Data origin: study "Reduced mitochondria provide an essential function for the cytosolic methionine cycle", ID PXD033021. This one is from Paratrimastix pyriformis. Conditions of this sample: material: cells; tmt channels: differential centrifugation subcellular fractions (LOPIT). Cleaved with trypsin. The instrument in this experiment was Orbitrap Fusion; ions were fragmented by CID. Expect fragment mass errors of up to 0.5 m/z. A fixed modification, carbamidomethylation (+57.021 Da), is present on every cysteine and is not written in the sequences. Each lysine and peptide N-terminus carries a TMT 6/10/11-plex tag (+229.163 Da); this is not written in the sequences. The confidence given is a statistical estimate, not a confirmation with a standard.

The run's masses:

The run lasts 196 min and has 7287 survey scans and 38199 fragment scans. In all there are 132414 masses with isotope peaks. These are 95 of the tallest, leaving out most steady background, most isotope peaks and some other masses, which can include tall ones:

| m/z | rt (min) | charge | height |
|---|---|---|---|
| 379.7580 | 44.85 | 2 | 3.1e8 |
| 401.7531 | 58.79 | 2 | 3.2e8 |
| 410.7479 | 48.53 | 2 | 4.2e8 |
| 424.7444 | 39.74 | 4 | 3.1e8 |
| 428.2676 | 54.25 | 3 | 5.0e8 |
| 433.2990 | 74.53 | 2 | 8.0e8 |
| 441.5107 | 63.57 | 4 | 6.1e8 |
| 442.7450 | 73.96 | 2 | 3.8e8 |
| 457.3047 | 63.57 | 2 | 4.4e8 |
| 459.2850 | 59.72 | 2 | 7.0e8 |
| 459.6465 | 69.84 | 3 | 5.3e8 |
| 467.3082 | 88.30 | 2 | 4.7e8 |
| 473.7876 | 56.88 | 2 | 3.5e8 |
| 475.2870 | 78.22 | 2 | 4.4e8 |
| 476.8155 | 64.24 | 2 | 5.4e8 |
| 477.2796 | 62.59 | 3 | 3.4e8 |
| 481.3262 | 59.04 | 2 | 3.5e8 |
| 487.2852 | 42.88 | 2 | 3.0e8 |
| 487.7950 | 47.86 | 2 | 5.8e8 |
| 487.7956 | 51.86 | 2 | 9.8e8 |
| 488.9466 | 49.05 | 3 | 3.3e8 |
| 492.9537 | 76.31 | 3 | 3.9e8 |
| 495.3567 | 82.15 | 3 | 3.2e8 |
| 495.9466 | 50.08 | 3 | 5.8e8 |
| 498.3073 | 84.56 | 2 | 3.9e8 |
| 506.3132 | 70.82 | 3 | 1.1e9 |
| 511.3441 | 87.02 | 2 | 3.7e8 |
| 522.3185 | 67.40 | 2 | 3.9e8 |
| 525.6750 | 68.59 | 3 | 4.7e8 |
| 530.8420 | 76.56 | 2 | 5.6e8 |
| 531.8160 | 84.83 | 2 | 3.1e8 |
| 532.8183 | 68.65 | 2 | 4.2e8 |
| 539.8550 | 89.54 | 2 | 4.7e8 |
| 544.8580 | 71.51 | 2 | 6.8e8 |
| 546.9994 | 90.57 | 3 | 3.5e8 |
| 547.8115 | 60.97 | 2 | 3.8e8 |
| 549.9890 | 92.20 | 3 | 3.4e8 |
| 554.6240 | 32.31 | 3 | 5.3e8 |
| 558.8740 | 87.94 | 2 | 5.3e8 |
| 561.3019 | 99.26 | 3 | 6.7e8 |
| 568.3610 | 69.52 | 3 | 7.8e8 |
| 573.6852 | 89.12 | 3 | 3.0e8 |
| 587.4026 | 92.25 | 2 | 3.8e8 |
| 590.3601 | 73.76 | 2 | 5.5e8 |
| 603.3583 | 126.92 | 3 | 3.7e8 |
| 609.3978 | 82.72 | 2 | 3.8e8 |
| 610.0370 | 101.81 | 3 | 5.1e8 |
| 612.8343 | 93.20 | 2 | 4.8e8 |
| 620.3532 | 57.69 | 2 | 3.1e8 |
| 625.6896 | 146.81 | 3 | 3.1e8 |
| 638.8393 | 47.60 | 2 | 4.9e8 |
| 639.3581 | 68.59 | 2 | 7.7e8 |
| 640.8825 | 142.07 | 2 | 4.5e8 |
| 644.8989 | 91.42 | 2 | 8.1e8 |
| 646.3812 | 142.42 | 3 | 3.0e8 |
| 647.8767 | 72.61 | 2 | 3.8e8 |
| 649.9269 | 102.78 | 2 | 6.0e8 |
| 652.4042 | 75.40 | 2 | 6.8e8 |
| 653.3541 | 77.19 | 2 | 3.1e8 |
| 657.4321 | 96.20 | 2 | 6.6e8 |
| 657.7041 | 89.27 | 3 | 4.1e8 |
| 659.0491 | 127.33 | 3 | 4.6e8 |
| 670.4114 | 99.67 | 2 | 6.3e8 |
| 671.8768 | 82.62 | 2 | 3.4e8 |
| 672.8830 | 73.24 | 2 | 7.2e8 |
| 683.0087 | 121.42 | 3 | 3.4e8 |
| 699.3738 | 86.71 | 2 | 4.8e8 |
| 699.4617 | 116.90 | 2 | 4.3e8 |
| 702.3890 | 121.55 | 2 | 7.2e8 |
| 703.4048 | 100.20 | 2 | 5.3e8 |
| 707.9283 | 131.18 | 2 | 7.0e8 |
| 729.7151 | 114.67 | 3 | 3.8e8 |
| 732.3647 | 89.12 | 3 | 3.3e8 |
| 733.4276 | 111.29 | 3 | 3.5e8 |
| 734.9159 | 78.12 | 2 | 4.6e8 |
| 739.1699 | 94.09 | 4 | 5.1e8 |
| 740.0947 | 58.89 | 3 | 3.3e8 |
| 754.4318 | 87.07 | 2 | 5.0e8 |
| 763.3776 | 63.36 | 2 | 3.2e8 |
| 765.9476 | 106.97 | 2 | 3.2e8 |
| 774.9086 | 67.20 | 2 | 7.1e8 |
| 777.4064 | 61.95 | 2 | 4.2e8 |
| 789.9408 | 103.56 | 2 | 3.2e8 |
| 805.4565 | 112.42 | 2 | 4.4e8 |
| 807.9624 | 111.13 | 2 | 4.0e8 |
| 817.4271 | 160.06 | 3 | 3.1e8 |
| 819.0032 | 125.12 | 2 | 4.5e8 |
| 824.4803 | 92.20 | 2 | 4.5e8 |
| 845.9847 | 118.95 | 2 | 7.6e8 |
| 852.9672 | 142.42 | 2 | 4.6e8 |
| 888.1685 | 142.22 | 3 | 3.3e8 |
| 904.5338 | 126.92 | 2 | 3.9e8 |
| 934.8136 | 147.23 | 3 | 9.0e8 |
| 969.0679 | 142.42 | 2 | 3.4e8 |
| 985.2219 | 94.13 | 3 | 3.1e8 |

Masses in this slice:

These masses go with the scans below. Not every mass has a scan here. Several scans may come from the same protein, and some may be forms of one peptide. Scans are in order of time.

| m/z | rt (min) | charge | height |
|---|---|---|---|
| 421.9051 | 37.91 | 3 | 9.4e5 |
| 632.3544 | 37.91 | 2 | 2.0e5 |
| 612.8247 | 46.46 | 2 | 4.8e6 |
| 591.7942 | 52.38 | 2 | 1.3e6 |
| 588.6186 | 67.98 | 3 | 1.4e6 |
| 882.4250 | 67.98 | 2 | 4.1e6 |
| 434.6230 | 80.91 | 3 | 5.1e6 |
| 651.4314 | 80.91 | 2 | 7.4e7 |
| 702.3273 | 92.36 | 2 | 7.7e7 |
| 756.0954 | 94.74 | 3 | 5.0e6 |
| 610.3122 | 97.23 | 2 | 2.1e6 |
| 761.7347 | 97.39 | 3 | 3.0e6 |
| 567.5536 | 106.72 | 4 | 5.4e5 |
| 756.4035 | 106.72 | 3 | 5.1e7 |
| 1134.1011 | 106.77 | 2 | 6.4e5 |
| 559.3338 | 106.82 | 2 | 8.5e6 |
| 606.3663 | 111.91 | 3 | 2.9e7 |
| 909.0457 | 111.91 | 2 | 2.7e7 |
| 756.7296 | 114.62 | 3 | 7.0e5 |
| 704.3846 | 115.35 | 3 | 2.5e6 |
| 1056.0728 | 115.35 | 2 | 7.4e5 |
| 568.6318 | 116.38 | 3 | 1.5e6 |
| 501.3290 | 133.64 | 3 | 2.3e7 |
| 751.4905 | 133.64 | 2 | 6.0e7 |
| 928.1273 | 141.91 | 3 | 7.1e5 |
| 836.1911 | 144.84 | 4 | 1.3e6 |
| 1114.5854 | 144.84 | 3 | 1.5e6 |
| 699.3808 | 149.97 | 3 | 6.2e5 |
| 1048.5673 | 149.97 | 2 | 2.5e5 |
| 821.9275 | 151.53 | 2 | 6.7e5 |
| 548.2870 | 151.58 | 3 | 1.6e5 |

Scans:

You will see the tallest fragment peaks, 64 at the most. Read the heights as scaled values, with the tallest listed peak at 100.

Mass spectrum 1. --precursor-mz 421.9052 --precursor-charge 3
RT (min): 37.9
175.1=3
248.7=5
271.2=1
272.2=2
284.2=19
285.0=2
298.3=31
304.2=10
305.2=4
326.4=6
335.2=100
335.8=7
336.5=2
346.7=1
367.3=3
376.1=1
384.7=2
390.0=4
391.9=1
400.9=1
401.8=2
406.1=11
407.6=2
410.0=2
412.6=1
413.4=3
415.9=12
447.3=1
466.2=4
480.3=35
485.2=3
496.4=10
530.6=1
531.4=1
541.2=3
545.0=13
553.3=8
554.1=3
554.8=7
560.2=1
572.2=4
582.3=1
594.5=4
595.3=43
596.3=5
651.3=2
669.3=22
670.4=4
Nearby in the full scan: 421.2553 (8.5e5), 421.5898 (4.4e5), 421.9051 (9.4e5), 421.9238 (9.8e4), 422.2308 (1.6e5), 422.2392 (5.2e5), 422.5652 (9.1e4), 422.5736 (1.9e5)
Annotation:
y(6)++: 335.2
b(3)+: 595.3
b(3)++: 298.3
y(6)+: 669.3
parent-H2O+++: 415.9
b(2)+ or b(7)++: 496.4
b(3)+ iso1: 596.3
b(2)++: 248.7
y(6)+ iso1: 670.4
y(5)+: 572.2
y(1)+: 175.1
y(4)+: 485.2
b(1)+: 367.3
Suggested sequence: HEVPSNVPR
Est. probability: 99%
From: von Willebrand factor type A domain protein (PAPYR_825, A0ABQ8UZ18)

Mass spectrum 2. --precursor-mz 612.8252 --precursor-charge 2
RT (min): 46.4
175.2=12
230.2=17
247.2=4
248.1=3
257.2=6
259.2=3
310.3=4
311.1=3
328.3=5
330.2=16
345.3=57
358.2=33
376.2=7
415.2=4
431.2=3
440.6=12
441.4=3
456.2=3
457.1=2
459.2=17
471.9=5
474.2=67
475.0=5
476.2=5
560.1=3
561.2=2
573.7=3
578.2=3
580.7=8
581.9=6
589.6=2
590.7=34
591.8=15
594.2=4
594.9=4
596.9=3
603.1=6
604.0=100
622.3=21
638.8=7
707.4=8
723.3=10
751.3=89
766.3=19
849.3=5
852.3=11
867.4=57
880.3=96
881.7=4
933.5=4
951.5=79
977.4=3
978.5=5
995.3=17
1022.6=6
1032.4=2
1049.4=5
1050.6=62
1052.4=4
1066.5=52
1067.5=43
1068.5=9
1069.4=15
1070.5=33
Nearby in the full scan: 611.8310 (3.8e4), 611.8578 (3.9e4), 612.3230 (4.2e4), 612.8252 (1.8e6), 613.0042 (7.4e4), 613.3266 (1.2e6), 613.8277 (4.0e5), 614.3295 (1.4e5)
Annotation:
parent-H2O++: 604.0
b(5)+: 880.3
b(4)+: 751.3
b(6)+: 951.5
y(4)+: 474.2
b(7)+: 1050.6
y(7)+: 867.4
y(3)+: 345.3
b(1)+: 358.2
b(3)+: 622.3
y(6)+: 766.3
b(2)+: 459.2
a(1)+: 330.2
y(1)+: 175.2
a(5)+: 852.3
a(4)+: 723.3
y(2)-NH3+: 257.2
y(4)+ iso1: 475.0
y(7)-H2O+: 849.3
a(3)+: 594.2
b(6)-H2O+: 933.5
y(4)-H2O+: 456.2
a(2)+: 431.2
b(7)-H2O+: 1032.4
Suggested sequence: QTYEEAVR
Est. probability: 99%
From: von Willebrand factor type A domain protein (PAPYR_825, A0ABQ8UZ18)

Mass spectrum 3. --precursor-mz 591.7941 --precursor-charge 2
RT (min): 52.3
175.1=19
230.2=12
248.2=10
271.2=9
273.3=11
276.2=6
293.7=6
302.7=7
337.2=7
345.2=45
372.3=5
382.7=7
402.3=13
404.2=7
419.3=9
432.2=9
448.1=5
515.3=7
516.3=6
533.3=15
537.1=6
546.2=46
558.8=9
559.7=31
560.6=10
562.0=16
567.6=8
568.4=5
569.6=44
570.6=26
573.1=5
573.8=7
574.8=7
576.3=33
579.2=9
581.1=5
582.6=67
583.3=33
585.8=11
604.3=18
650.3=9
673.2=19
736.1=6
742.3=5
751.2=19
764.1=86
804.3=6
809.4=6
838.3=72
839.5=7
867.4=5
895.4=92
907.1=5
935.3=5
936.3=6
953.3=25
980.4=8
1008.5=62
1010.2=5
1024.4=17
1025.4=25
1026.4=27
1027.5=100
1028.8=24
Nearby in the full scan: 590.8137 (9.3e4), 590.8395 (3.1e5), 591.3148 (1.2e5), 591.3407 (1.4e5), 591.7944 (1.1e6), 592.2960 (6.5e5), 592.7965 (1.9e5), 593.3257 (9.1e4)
Annotation:
b(6)+: 895.4
y(7)+: 838.3
parent-H2O++: 582.6
b(7)+: 1008.5
b(1)+: 345.2
y(1)+: 175.1
b(4)+: 604.3
b(3)+: 533.3
y(3)+: 419.3
b(2)+: 432.2
y(2)-NH3+: 271.2
y(4)+: 579.2
y(5)+: 650.3
a(7)+: 980.4
a(2)+: 404.2
b(3)-H2O+: 515.3
a(6)+: 867.4
Suggested sequence: DSTACMIR
Est. probability: 99%
From: Acetyl-CoA synthetase (PAPYR_6378, A0ABQ8UIG0)

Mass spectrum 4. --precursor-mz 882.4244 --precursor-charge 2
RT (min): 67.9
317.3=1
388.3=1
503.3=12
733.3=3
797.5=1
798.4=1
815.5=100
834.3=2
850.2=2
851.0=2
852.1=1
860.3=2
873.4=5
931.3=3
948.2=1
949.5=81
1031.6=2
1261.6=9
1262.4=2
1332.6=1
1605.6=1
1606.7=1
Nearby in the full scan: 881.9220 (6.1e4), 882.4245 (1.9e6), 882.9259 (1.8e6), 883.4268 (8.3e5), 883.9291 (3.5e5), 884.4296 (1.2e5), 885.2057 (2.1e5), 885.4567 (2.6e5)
Annotation:
y(8)+: 815.5
b(7)+: 949.5
y(4)+ or b(3)+: 503.3
y(12)+ or b(11)+: 1261.6
parent-H2O++: 873.4
b(5)+: 733.3
b(7)-H2O+: 931.3
y(10)+: 1031.6
b(6)+: 834.3
y(8)-H2O+: 797.5
b(12)+: 1332.6
b(1)+: 317.3
b(2)+: 388.3
Suggested sequence: SADTETDPGSAAWAR
Est. probability: 99%
From: von Willebrand factor type A domain protein (PAPYR_825, A0ABQ8UZ18)

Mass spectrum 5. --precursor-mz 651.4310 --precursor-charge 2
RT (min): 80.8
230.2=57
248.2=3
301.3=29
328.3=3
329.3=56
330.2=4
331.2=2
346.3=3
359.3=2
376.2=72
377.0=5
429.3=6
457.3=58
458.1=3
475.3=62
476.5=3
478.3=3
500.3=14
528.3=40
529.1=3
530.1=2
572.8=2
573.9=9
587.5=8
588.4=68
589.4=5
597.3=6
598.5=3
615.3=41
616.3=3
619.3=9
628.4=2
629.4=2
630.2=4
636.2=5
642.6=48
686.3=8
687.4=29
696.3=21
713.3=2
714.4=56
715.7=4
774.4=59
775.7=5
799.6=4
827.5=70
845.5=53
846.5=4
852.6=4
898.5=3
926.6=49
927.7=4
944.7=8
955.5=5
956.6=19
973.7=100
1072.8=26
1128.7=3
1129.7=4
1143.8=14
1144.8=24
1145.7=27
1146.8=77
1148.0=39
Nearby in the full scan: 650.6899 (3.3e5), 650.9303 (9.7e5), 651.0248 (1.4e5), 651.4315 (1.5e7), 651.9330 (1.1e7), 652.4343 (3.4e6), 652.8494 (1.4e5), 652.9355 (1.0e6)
Annotation:
y(7)+: 973.7
y(1)+: 376.2
b(6)+: 827.5
y(3)+: 588.4
y(2)+: 475.3
y(5)+: 774.4
b(2)+: 457.3
b(5)+: 714.4
b(1)+: 329.3
y(6)+: 845.5
b(7)+: 926.6
parent-H2O++: 642.6
b(4)+: 615.3
b(3)+: 528.3
a(1)+: 301.3
y(4)+: 687.4
b(5)-H2O+: 696.3
y(7)-NH3+: 956.6
a(3)+: 500.3
b(4)-H2O+: 597.3
a(2)+: 429.3
y(7)-H2O+: 955.5
y(3)+ iso1: 589.4
y(6)+ iso1: 846.5
b(7)+ iso1: 927.7
a(6)+: 799.6
b(2)+ iso1: 458.1
y(2)+ iso1: 476.5
b(4)+ iso1: 616.3
b(3)+ iso1: 529.1
y(1)-NH3+: 359.3
Suggested sequence: VQASVIVK
Est. probability: 99%
From: Acetyl-CoA synthetase (PAPYR_6378, A0ABQ8UIG0)

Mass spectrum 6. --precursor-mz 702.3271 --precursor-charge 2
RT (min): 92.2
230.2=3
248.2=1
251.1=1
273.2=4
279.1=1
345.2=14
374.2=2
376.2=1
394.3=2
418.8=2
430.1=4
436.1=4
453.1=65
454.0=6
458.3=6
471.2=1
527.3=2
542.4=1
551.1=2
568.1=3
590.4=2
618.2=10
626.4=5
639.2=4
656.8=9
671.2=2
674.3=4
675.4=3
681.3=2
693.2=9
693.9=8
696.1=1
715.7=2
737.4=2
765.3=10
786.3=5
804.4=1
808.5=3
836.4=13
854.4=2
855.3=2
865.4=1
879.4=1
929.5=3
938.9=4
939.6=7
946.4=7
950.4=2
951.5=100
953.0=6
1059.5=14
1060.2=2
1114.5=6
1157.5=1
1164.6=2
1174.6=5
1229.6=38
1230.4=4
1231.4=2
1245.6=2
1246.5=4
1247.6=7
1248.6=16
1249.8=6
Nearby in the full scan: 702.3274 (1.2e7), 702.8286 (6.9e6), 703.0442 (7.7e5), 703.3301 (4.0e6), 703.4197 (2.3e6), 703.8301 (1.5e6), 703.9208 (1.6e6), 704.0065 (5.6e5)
Annotation:
b(6)+: 951.5
y(3)+: 453.1
b(8)+: 1229.6
b(1)+: 345.2
y(8)+: 1059.5
b(5)+: 836.4
b(4)+: 765.3
b(3)+: 618.2
parent-H2O++: 693.2
y(7)+: 946.4
b(2)+: 458.3
b(7)+: 1114.5
y(3)+ iso1: 454.0
y(6)+: 786.3
b(8)+ iso1: 1230.4
y(5)+: 639.2
y(3)-NH3+: 436.1
a(5)+: 808.5
a(3)+: 590.4
a(4)+: 737.4
Suggested sequence: DLCFADYDR
Est. probability: 99%
From: Acetyl-CoA synthetase (PAPYR_6378, A0ABQ8UIG0)

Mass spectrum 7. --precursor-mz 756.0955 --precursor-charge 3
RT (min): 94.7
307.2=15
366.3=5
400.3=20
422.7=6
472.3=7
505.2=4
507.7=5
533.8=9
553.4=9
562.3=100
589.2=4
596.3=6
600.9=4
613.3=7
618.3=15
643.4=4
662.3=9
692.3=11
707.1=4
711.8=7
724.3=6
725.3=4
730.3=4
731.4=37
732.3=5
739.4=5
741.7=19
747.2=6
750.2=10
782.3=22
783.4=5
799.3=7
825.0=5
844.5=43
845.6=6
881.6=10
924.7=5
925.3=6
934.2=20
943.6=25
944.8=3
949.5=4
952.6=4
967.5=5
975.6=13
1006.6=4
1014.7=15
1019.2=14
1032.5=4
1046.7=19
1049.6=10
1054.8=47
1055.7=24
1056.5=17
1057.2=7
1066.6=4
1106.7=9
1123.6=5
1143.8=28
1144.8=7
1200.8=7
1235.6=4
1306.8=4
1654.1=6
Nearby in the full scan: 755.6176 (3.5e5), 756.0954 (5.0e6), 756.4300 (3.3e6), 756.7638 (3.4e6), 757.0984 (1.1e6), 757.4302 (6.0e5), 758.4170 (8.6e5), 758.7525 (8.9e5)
Annotation:
y(11)++: 562.3
b(6)+: 844.5
b(5)+: 731.4
b(9)+: 1143.8
b(7)+: 943.6
y(7)-NH3+: 782.3
y(3)+ or y(7)++: 400.3
b(17)++: 934.2
b(19)++: 1046.7
y(5)++: 307.2
b(8)+: 1014.7
b(4)+: 618.3
y(19)++: 975.6
y(17)++: 881.6
parent-H2O+++: 750.2
y(13)++: 662.3
y(11)-H2O++: 553.4
y(10)++: 533.8
y(5)+: 613.3
b(9)+ iso1: 1144.8
b(10)+: 1200.8
y(14)++: 711.8
y(7)+: 799.3
y(6)-H2O+: 724.3
b(6)+ iso1: 845.6
y(5)-NH3+: 596.3
b(15)+: 1654.1
y(16)++: 825.0
b(5)+ iso1: 732.3
y(11)+: 1123.6
y(7)-NH3+ iso1: 783.4
b(10)++: 600.9
y(9)-NH3+: 952.6
b(3)+: 505.2
y(10)+: 1066.6
y(12)-NH3+: 1235.6
b(7)+ iso1: 944.8
Suggested sequence: STSLLLVAEGPAVGEGRPQR
Est. probability: 99%
From: von Willebrand factor type A domain protein (PAPYR_825, A0ABQ8UZ18)

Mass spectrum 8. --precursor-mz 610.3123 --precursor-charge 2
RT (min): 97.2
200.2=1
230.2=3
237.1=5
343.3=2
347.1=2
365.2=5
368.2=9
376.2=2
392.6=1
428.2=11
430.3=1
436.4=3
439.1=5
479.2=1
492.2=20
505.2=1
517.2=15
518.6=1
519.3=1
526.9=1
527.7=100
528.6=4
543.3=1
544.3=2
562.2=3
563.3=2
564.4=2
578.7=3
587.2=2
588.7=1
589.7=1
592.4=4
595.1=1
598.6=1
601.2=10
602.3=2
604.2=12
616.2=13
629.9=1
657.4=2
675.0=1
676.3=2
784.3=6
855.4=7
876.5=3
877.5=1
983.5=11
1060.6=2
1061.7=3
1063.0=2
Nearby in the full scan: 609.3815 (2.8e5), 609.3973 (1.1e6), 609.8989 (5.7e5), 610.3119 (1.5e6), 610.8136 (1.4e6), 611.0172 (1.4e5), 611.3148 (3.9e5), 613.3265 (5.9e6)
Annotation:
b(3)+: 517.2
b(4)+: 616.2
y(6)+: 604.2
b(8)+: 983.5
parent-H2O++: 601.2
b(7)+: 855.4
b(6)+: 784.3
y(2)+: 237.1
y(3)+: 365.2
Suggested sequence: GDDVPAAQAF
Est. probability: 99%
From: Acetyl-CoA synthetase (PAPYR_6378, A0ABQ8UIG0)

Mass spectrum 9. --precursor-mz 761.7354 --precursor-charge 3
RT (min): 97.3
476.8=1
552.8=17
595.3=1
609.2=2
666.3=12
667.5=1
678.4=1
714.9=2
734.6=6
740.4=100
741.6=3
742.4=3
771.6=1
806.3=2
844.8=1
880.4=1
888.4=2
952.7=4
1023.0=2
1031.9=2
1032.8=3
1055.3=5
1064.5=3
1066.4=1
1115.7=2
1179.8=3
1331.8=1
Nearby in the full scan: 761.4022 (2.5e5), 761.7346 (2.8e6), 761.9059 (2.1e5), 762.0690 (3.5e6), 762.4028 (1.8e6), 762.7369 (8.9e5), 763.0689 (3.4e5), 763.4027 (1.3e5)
Annotation:
b(5)++: 552.8
b(7)++: 666.3
b(14)++: 1055.3
y(8)+: 952.7
y(10)+: 1179.8
b(6)++: 609.2
b(7)+: 1331.8
Suggested sequence: IKECDINPLM[Oxidation]AYADR
Est. probability: 99%
From: Acetyl-CoA synthetase (PAPYR_6378, A0ABQ8UIG0)

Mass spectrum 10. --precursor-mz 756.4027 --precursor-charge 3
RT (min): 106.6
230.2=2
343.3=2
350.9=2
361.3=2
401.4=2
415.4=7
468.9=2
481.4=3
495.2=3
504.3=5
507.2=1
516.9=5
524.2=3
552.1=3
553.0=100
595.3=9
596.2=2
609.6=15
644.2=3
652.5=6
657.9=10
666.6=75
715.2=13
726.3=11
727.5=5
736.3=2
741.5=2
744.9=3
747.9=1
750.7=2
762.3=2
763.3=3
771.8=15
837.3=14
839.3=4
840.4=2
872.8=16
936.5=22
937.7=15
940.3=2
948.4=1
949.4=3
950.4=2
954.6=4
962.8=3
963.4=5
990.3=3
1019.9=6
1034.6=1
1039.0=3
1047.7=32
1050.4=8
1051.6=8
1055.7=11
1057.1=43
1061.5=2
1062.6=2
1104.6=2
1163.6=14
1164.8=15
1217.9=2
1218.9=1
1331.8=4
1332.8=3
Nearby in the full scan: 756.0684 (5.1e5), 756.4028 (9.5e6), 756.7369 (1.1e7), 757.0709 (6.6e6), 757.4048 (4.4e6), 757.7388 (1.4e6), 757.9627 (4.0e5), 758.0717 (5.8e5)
Against scan 9, the neutral mass is about 16.00 Da lighter. Shared peaks include that scan's b(5)++, b(6)++, b(7)+ and b(7)++. Moved by the same mass: that scan's y(8)+ to 936.5, y(10)+ to 1163.6.
Annotation:
b(5)++: 553.0
b(7)++: 666.6
y(8)+: 936.5
b(11)++: 872.8
b(9)++: 771.8
y(8)+ iso1: 937.7
b(6)++: 609.6
y(10)+: 1163.6
b(10)++: 837.3
b(8)++: 715.2
y(6)+: 726.3
y(5)+: 595.3
y(9)+: 1050.4
b(3)++: 415.4
y(14)++: 963.4
y(7)+: 839.3
b(7)+: 1331.8
y(4)+: 524.2
b(7)+ iso1: 1332.8
b(5)+: 1104.6
y(7)+ iso1: 840.4
y(5)+ iso1: 596.2
Suggested sequence: IKECDINPLMAYADR
Est. probability: 99%
From: Acetyl-CoA synthetase (PAPYR_6378, A0ABQ8UIG0)

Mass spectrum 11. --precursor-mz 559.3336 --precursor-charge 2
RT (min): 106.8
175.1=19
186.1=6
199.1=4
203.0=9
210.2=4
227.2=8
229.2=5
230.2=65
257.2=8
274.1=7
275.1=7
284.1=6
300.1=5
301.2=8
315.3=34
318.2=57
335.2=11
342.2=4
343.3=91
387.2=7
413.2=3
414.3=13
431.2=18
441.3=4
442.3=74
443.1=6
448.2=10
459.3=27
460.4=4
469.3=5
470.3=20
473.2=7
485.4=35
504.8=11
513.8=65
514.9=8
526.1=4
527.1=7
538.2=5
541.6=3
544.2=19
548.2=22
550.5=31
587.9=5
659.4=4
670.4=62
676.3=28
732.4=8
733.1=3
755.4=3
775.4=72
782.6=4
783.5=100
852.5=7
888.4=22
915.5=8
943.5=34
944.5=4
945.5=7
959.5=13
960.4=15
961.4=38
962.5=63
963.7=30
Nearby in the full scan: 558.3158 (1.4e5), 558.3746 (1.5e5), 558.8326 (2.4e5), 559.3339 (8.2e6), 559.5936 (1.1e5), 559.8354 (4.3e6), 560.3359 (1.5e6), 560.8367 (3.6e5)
Annotation:
b(5)+: 783.5
b(1)+: 343.3
b(2)+: 442.3
y(6)+: 775.4
b(4)+: 670.4
a(1)+: 315.3
b(6)+: 943.5
parent-H2O++: 550.5
y(5)+: 676.3
y(4)-NH3+: 544.2
y(1)+: 175.1
y(3)-NH3+: 431.2
a(2)+: 414.3
y(2)+: 335.2
y(3)+: 448.2
a(6)+: 915.5
b(2)+ iso1: 443.1
b(6)+ iso1: 944.5
Suggested sequence: LVDILCR
Est. probability: 65%
From: Acetyl-CoA synthetase (PAPYR_6378, A0ABQ8UIG0), if the peptide is right

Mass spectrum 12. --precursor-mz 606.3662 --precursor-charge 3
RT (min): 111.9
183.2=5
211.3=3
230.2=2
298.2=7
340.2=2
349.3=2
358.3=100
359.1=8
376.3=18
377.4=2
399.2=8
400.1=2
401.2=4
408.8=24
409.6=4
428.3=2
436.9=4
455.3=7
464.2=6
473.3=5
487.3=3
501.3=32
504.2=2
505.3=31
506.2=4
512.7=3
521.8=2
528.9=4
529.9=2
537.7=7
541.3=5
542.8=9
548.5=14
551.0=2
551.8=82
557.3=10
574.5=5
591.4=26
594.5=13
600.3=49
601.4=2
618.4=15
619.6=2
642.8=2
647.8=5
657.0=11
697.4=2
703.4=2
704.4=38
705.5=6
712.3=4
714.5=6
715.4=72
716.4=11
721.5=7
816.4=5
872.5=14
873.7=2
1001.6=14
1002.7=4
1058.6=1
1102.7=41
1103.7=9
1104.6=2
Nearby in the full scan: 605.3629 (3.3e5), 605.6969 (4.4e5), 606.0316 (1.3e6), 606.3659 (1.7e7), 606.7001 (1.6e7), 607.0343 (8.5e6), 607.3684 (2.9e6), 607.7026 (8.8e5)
Annotation:
y(1)-H2O+ or y(4)++: 358.3
b(8)++: 551.8
y(4)+: 715.4
b(8)+: 1102.7
b(4)+: 704.4
b(7)++: 501.3
y(2)+: 505.3
b(9)-H2O++: 591.4
y(5)++: 408.8
y(1)+: 376.3
y(3)+: 618.4
b(7)+: 1001.6
y(8)-H2O++: 548.5
b(6)+: 872.5
b(10)++: 657.0
y(4)+ iso1: 716.4
y(8)++: 557.3
b(8)+ iso1: 1103.7
b(8)-H2O++: 542.8
b(11)++: 721.5
y(6)-H2O++: 464.2
b(4)+ iso1: 705.5
b(3)+: 541.3
y(6)++: 473.3
y(5)+: 816.4
y(2)+ iso1: 506.2
b(6)++: 436.9
b(7)+ iso1: 1002.7
y(2)-H2O+: 487.3
b(6)+ iso1: 873.7
y(1)+ iso1: 377.4
y(3)+ iso1: 619.6
b(2)+: 428.3
Suggested sequence: VVLYPAETPIEK
Est. probability: 99%
From: Acetyl-CoA synthetase (PAPYR_6378, A0ABQ8UIG0)

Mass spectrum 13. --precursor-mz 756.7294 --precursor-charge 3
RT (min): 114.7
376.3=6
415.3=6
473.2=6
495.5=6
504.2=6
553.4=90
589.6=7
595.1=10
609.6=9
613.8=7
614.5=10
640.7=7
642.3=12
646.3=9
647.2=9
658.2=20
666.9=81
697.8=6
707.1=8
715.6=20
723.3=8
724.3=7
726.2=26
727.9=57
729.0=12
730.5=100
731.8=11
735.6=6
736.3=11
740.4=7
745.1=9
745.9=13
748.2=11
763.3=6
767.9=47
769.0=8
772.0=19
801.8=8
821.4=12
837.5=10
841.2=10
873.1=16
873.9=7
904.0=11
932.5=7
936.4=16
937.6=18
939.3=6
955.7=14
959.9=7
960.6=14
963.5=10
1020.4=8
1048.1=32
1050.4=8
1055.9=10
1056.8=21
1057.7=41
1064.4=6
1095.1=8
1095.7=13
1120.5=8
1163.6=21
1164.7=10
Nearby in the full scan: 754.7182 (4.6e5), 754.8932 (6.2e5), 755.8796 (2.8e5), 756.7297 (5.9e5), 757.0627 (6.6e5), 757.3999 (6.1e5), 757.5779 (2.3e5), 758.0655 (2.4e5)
Annotation: no ion series assigned
Suggested sequence: none found

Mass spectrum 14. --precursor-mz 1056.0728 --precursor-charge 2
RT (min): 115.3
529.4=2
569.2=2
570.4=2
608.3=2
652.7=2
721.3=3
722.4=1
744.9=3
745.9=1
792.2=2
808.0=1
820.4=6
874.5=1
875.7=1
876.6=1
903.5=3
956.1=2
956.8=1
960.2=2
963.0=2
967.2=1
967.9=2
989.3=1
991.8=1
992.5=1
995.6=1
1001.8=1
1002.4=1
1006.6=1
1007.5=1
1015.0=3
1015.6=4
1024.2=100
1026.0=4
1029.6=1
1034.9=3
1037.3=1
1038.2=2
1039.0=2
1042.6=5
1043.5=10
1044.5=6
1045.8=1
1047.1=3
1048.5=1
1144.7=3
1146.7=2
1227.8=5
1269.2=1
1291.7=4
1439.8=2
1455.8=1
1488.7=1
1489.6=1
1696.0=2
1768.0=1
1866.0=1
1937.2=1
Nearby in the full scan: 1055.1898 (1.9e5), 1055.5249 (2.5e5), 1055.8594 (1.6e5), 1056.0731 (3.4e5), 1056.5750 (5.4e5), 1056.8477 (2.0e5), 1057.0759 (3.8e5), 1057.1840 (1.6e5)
Annotation:
y(10)+: 1043.5
y(10)+ iso1: 1044.5
b(5)+: 820.4
y(12)+: 1291.7
parent-H2O++: 1047.1
y(11)+: 1144.7
b(4)+: 721.3
b(13)+: 1696.0
b(4)+ iso1: 722.4
Suggested sequence: NYTLVM[Oxidation]TSGQEIIGIAR
Est. probability: 99%
From: Acetyl-CoA synthetase (PAPYR_6378, A0ABQ8UIG0)

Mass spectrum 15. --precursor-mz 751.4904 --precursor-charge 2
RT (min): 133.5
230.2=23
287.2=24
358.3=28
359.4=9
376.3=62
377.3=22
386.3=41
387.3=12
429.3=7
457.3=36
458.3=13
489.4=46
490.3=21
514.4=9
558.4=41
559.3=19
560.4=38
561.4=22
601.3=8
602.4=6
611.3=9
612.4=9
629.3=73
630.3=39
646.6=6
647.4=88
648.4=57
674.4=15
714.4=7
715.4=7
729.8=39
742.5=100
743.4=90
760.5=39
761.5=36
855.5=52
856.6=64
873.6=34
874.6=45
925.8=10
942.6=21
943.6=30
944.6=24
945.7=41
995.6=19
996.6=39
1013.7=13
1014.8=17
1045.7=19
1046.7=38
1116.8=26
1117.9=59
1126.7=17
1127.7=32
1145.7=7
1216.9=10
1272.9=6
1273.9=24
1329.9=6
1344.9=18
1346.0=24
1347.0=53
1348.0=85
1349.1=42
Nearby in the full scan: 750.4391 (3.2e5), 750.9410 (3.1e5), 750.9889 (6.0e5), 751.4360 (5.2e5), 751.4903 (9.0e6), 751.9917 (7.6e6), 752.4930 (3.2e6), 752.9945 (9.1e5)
Annotation:
y(4)+: 647.4
b(5)+: 629.3
y(1)+: 376.3
b(7)+: 855.5
y(2)+: 489.4
b(2)+: 386.3
b(4)+: 558.4
y(5)+: 760.5
b(5)+ iso1: 630.3
y(3)+: 560.4
b(3)+: 457.3
y(6)+: 873.6
a(2)+ or y(1)-H2O+: 358.3
y(9)+: 1116.8
b(1)+: 287.2
y(1)+ iso1: 377.3
b(8)+: 942.6
b(4)+ iso1: 559.3
b(9)-H2O+: 995.6
y(8)+: 1045.7
b(10)+: 1126.7
b(9)+: 1013.7
b(3)+ iso1: 458.3
b(2)+ iso1: 387.3
b(5)-H2O+: 611.3
y(8)-H2O++: 514.4
a(6)+: 714.4
a(3)+: 429.3
Suggested sequence: GVATALLSALK
Est. probability: 99%
From: Acetyl-CoA synthetase (PAPYR_6378, A0ABQ8UIG0)

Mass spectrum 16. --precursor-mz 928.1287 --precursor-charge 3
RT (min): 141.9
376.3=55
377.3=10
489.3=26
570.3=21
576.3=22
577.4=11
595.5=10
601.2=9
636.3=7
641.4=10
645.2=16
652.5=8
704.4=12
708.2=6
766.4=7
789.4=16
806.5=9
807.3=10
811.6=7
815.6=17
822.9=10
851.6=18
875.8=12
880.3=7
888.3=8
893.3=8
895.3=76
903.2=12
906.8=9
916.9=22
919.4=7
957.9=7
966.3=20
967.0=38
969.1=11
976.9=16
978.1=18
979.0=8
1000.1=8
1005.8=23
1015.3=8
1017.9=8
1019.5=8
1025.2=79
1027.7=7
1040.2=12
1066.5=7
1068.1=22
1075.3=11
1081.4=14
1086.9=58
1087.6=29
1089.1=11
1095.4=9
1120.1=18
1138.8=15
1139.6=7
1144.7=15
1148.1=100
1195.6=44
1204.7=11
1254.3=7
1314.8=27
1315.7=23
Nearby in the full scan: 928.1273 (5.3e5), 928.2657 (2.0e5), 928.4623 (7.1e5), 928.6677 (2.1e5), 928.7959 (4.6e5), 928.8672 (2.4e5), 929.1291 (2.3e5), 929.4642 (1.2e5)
Annotation:
y(1)+: 376.3
b(9)+: 1314.8
y(2)+: 489.3
b(9)+ iso1: 1315.7
y(3)+: 576.3
y(5)+: 851.6
b(7)+: 1144.7
y(4)+: 704.4
b(16)++: 1040.2
y(3)+ iso1: 577.4
y(1)+ iso1: 377.3
b(6)+: 1015.3
b(10)++: 708.2
Suggested sequence: CYADYLEGITDDSQAFQSIK
Est. probability: 90%
From: DUF4200 domain-containing protein (PAPYR_6534, A0ABQ8UEZ2)

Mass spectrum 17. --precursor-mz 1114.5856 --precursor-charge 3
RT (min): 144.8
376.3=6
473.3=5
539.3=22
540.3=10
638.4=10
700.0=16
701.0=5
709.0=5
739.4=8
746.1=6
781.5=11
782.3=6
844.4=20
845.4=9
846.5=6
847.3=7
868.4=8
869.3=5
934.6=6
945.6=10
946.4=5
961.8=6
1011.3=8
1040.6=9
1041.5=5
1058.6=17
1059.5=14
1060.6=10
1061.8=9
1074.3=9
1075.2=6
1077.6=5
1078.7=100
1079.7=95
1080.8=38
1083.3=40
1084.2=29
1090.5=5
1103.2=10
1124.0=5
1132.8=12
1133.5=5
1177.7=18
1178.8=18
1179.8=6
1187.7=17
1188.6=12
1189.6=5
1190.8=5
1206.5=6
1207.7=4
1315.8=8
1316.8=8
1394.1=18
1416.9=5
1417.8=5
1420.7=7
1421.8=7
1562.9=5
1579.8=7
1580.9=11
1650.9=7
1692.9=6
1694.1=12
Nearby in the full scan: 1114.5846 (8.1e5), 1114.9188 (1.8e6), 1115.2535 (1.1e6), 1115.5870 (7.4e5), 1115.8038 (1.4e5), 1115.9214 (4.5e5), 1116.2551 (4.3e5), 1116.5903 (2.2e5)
Annotation:
y(7)+: 1078.7
b(17)++: 1083.3
y(2)+: 539.3
b(6)+: 844.4
y(8)+: 1177.7
b(9)+: 1187.7
b(8)+: 1058.6
b(8)+ iso1: 1059.5
b(9)+ iso1: 1188.6
b(18)++: 1132.8
b(12)-H2O++: 781.5
y(2)+ iso1: 540.3
y(3)+: 638.4
b(7)+: 945.6
b(6)+ iso1: 845.4
b(8)-H2O+: 1040.6
b(17)-H2O++: 1074.3
b(10)+: 1315.8
y(4)+: 739.4
b(10)+ iso1: 1316.8
y(10)+ iso1: 1421.8
y(10)+: 1420.7
b(12)+: 1579.8
y(1)+: 376.3
b(15)++: 961.8
b(13)+: 1692.9
b(11)+ iso1: 1417.8
b(11)+: 1416.9
b(12)-NH3+: 1562.9
b(7)+ iso1: 946.4
b(8)-H2O+ iso1: 1041.5
Suggested sequence: DTVAEVTLEQTYLNDNEVPIETVYK
Est. probability: 99%
From: von Willebrand factor type A domain protein (PAPYR_825, A0ABQ8UZ18)

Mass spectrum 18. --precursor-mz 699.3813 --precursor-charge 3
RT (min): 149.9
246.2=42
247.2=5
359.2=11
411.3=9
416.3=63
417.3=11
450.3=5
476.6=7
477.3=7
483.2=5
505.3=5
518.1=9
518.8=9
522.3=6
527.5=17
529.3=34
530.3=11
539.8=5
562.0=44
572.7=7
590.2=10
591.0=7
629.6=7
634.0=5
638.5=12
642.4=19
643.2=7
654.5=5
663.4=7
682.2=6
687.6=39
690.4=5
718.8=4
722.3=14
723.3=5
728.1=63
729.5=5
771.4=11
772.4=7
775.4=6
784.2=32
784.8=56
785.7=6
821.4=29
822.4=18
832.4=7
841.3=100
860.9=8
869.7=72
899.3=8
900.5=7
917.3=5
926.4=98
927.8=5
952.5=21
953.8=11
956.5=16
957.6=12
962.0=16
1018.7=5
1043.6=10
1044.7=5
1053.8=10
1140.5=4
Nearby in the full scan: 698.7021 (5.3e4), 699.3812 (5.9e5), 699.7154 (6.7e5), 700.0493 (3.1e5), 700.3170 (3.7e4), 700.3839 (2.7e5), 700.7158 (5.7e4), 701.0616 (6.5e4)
Annotation:
b(13)++: 841.3
b(15)++: 926.4
b(14)++: 869.7
b(11)++: 728.1
y(4)+: 416.3
b(12)++: 784.8
b(8)-H2O++: 562.0
y(2)+: 246.2
y(13)++: 687.6
y(5)+: 529.3
b(5)+: 821.4
b(6)+: 952.5
y(6)+: 642.4
b(5)+ iso1: 822.4
y(9)+: 956.5
b(16)++: 962.0
b(4)+: 722.3
y(9)+ iso1: 957.6
y(12)++: 638.5
y(7)+: 771.4
y(3)+: 359.2
y(5)+ iso1: 530.3
y(4)+ iso1: 417.3
b(9)-H2O++: 590.2
y(10)+: 1043.6
b(5)++: 411.3
b(10)++: 663.4
y(6)+ iso1: 643.2
y(11)++: 572.7
y(7)+ iso1: 772.4
b(12)-H2O++: 775.4
y(10)++: 522.3
b(4)+ iso1: 723.3
y(10)+ iso1: 1044.7
b(10)-H2O++: 654.5
y(8)++: 450.3
b(11)-H2O++: 718.8
b(8)+: 1140.5
Suggested sequence: N[Deamidated]YTLVMTSGQEIIGIAR
Est. probability: 95%
From: Acetyl-CoA synthetase (PAPYR_6378, A0ABQ8UIG0)

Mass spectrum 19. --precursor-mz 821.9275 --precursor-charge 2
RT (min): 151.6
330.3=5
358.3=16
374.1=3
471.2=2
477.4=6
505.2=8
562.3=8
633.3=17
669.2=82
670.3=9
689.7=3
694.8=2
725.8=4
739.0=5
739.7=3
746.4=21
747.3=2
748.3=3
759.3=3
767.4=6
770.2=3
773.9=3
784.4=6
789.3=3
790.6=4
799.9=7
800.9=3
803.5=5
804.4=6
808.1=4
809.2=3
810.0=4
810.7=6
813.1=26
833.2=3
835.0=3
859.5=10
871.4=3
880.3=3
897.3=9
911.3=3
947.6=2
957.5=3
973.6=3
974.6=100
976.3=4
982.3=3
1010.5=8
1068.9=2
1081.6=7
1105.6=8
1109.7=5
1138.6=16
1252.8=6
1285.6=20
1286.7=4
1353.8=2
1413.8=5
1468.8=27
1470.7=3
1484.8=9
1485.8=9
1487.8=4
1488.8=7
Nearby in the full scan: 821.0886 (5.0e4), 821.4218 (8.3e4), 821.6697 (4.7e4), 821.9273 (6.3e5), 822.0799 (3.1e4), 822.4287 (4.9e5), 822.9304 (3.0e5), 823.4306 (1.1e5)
Annotation:
b(7)+: 974.6
y(5)+: 669.2
b(11)+: 1468.8
parent-H2O++: 813.1
b(5)+: 746.4
y(11)+: 1285.6
b(4)+: 633.3
y(10)+: 1138.6
b(1)+: 358.3
b(6)+: 859.5
y(7)+: 897.3
y(5)+ iso1: 670.3
b(2)+: 505.2
b(3)+: 562.3
y(8)+: 1010.5
b(8)+: 1105.6
y(9)+: 1081.6
y(6)+: 784.4
y(6)-NH3+: 767.4
b(9)+: 1252.8
a(2)+: 477.4
a(1)+: 330.3
y(11)+ iso1: 1286.7
y(7)-NH3+: 880.3
y(3)-NH3+: 374.1
b(7)-NH3+: 957.5
b(5)+ iso1: 747.3
b(10)+: 1353.8
Suggested sequence: QFGAILDMFTDR
Est. probability: 99%
From: CDP-diacylglycerol--inositol 3-phosphatidyltransferase (PAPYR_1205, A0ABQ8USD7)

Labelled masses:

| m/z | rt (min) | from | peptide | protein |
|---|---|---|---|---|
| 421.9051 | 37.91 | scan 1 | HEVPSNVPR | von Willebrand factor type A domain protein (A0ABQ8UZ18) |
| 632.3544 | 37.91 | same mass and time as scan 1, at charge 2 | HEVPSNVPR | von Willebrand factor type A domain protein (A0ABQ8UZ18) |
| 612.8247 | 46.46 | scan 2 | QTYEEAVR | von Willebrand factor type A domain protein (A0ABQ8UZ18) |
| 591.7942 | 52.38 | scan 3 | DSTACMIR | Acetyl-CoA synthetase (A0ABQ8UIG0) |
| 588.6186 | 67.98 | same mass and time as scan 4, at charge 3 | SADTETDPGSAAWAR | von Willebrand factor type A domain protein (A0ABQ8UZ18) |
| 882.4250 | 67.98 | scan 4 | SADTETDPGSAAWAR | von Willebrand factor type A domain protein (A0ABQ8UZ18) |
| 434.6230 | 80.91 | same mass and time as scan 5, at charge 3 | VQASVIVK | Acetyl-CoA synthetase (A0ABQ8UIG0) |
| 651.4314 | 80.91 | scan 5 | VQASVIVK | Acetyl-CoA synthetase (A0ABQ8UIG0) |
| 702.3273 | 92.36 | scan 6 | DLCFADYDR | Acetyl-CoA synthetase (A0ABQ8UIG0) |
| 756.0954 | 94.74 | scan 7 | STSLLLVAEGPAVGEGRPQR | von Willebrand factor type A domain protein (A0ABQ8UZ18) |
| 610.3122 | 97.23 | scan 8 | GDDVPAAQAF | Acetyl-CoA synthetase (A0ABQ8UIG0) |
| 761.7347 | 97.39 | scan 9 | IKECDINPLM[Oxidation]AYADR | Acetyl-CoA synthetase (A0ABQ8UIG0) |
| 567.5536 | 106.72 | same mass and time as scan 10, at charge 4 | IKECDINPLMAYADR | Acetyl-CoA synthetase (A0ABQ8UIG0) |
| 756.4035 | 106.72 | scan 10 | IKECDINPLMAYADR | Acetyl-CoA synthetase (A0ABQ8UIG0) |
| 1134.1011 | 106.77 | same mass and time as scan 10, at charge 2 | IKECDINPLMAYADR | Acetyl-CoA synthetase (A0ABQ8UIG0) |
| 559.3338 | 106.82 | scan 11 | LVDILCR (uncertain) | Acetyl-CoA synthetase (A0ABQ8UIG0), if the peptide is right |
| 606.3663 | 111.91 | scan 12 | VVLYPAETPIEK | Acetyl-CoA synthetase (A0ABQ8UIG0) |
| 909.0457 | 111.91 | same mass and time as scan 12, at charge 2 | VVLYPAETPIEK | Acetyl-CoA synthetase (A0ABQ8UIG0) |
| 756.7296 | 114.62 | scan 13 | not assigned | - |
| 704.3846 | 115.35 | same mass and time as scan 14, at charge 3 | NYTLVM[Oxidation]TSGQEIIGIAR | Acetyl-CoA synthetase (A0ABQ8UIG0) |
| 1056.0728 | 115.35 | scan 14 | NYTLVM[Oxidation]TSGQEIIGIAR | Acetyl-CoA synthetase (A0ABQ8UIG0) |
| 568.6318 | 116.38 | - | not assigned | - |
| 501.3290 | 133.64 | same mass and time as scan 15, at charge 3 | GVATALLSALK | Acetyl-CoA synthetase (A0ABQ8UIG0) |
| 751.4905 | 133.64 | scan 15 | GVATALLSALK | Acetyl-CoA synthetase (A0ABQ8UIG0) |
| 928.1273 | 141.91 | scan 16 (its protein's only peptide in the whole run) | CYADYLEGITDDSQAFQSIK | DUF4200 domain-containing protein (A0ABQ8UEZ2) (rests on one peptide) |
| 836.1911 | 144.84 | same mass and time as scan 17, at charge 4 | DTVAEVTLEQTYLNDNEVPIETVYK | von Willebrand factor type A domain protein (A0ABQ8UZ18) |
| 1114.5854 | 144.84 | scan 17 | DTVAEVTLEQTYLNDNEVPIETVYK | von Willebrand factor type A domain protein (A0ABQ8UZ18) |
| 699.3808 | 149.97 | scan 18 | N[Deamidated]YTLVMTSGQEIIGIAR | Acetyl-CoA synthetase (A0ABQ8UIG0) |
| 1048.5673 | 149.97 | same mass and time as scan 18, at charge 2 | N[Deamidated]YTLVMTSGQEIIGIAR | Acetyl-CoA synthetase (A0ABQ8UIG0) |
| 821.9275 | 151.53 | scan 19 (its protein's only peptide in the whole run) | QFGAILDMFTDR | CDP-diacylglycerol--inositol 3-phosphatidyltransferase (A0ABQ8USD7) (rests on one peptide) |
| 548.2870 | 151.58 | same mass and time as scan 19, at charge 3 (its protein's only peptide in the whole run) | QFGAILDMFTDR | CDP-diacylglycerol--inositol 3-phosphatidyltransferase (A0ABQ8USD7) (rests on one peptide) |

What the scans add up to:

- Scans 1, 2, 4, 7 and 17: 5 peptides of von Willebrand factor type A domain protein (PAPYR_825, A0ABQ8UZ18). These scans cover residues 29-53, 86-93, 578-592 and 648-676 of its 768 residues.
- Scans 3, 5, 6, 8, 9, 10, 12, 14, 15 and 18: 8 peptides of Acetyl-CoA synthetase (PAPYR_6378, A0ABQ8UIG0). These scans cover residues 682-696, 704-715, 736-743, 747-756, 783-808, 819-826 and 833-843 of its 901 residues. Scan 11 may belong here too.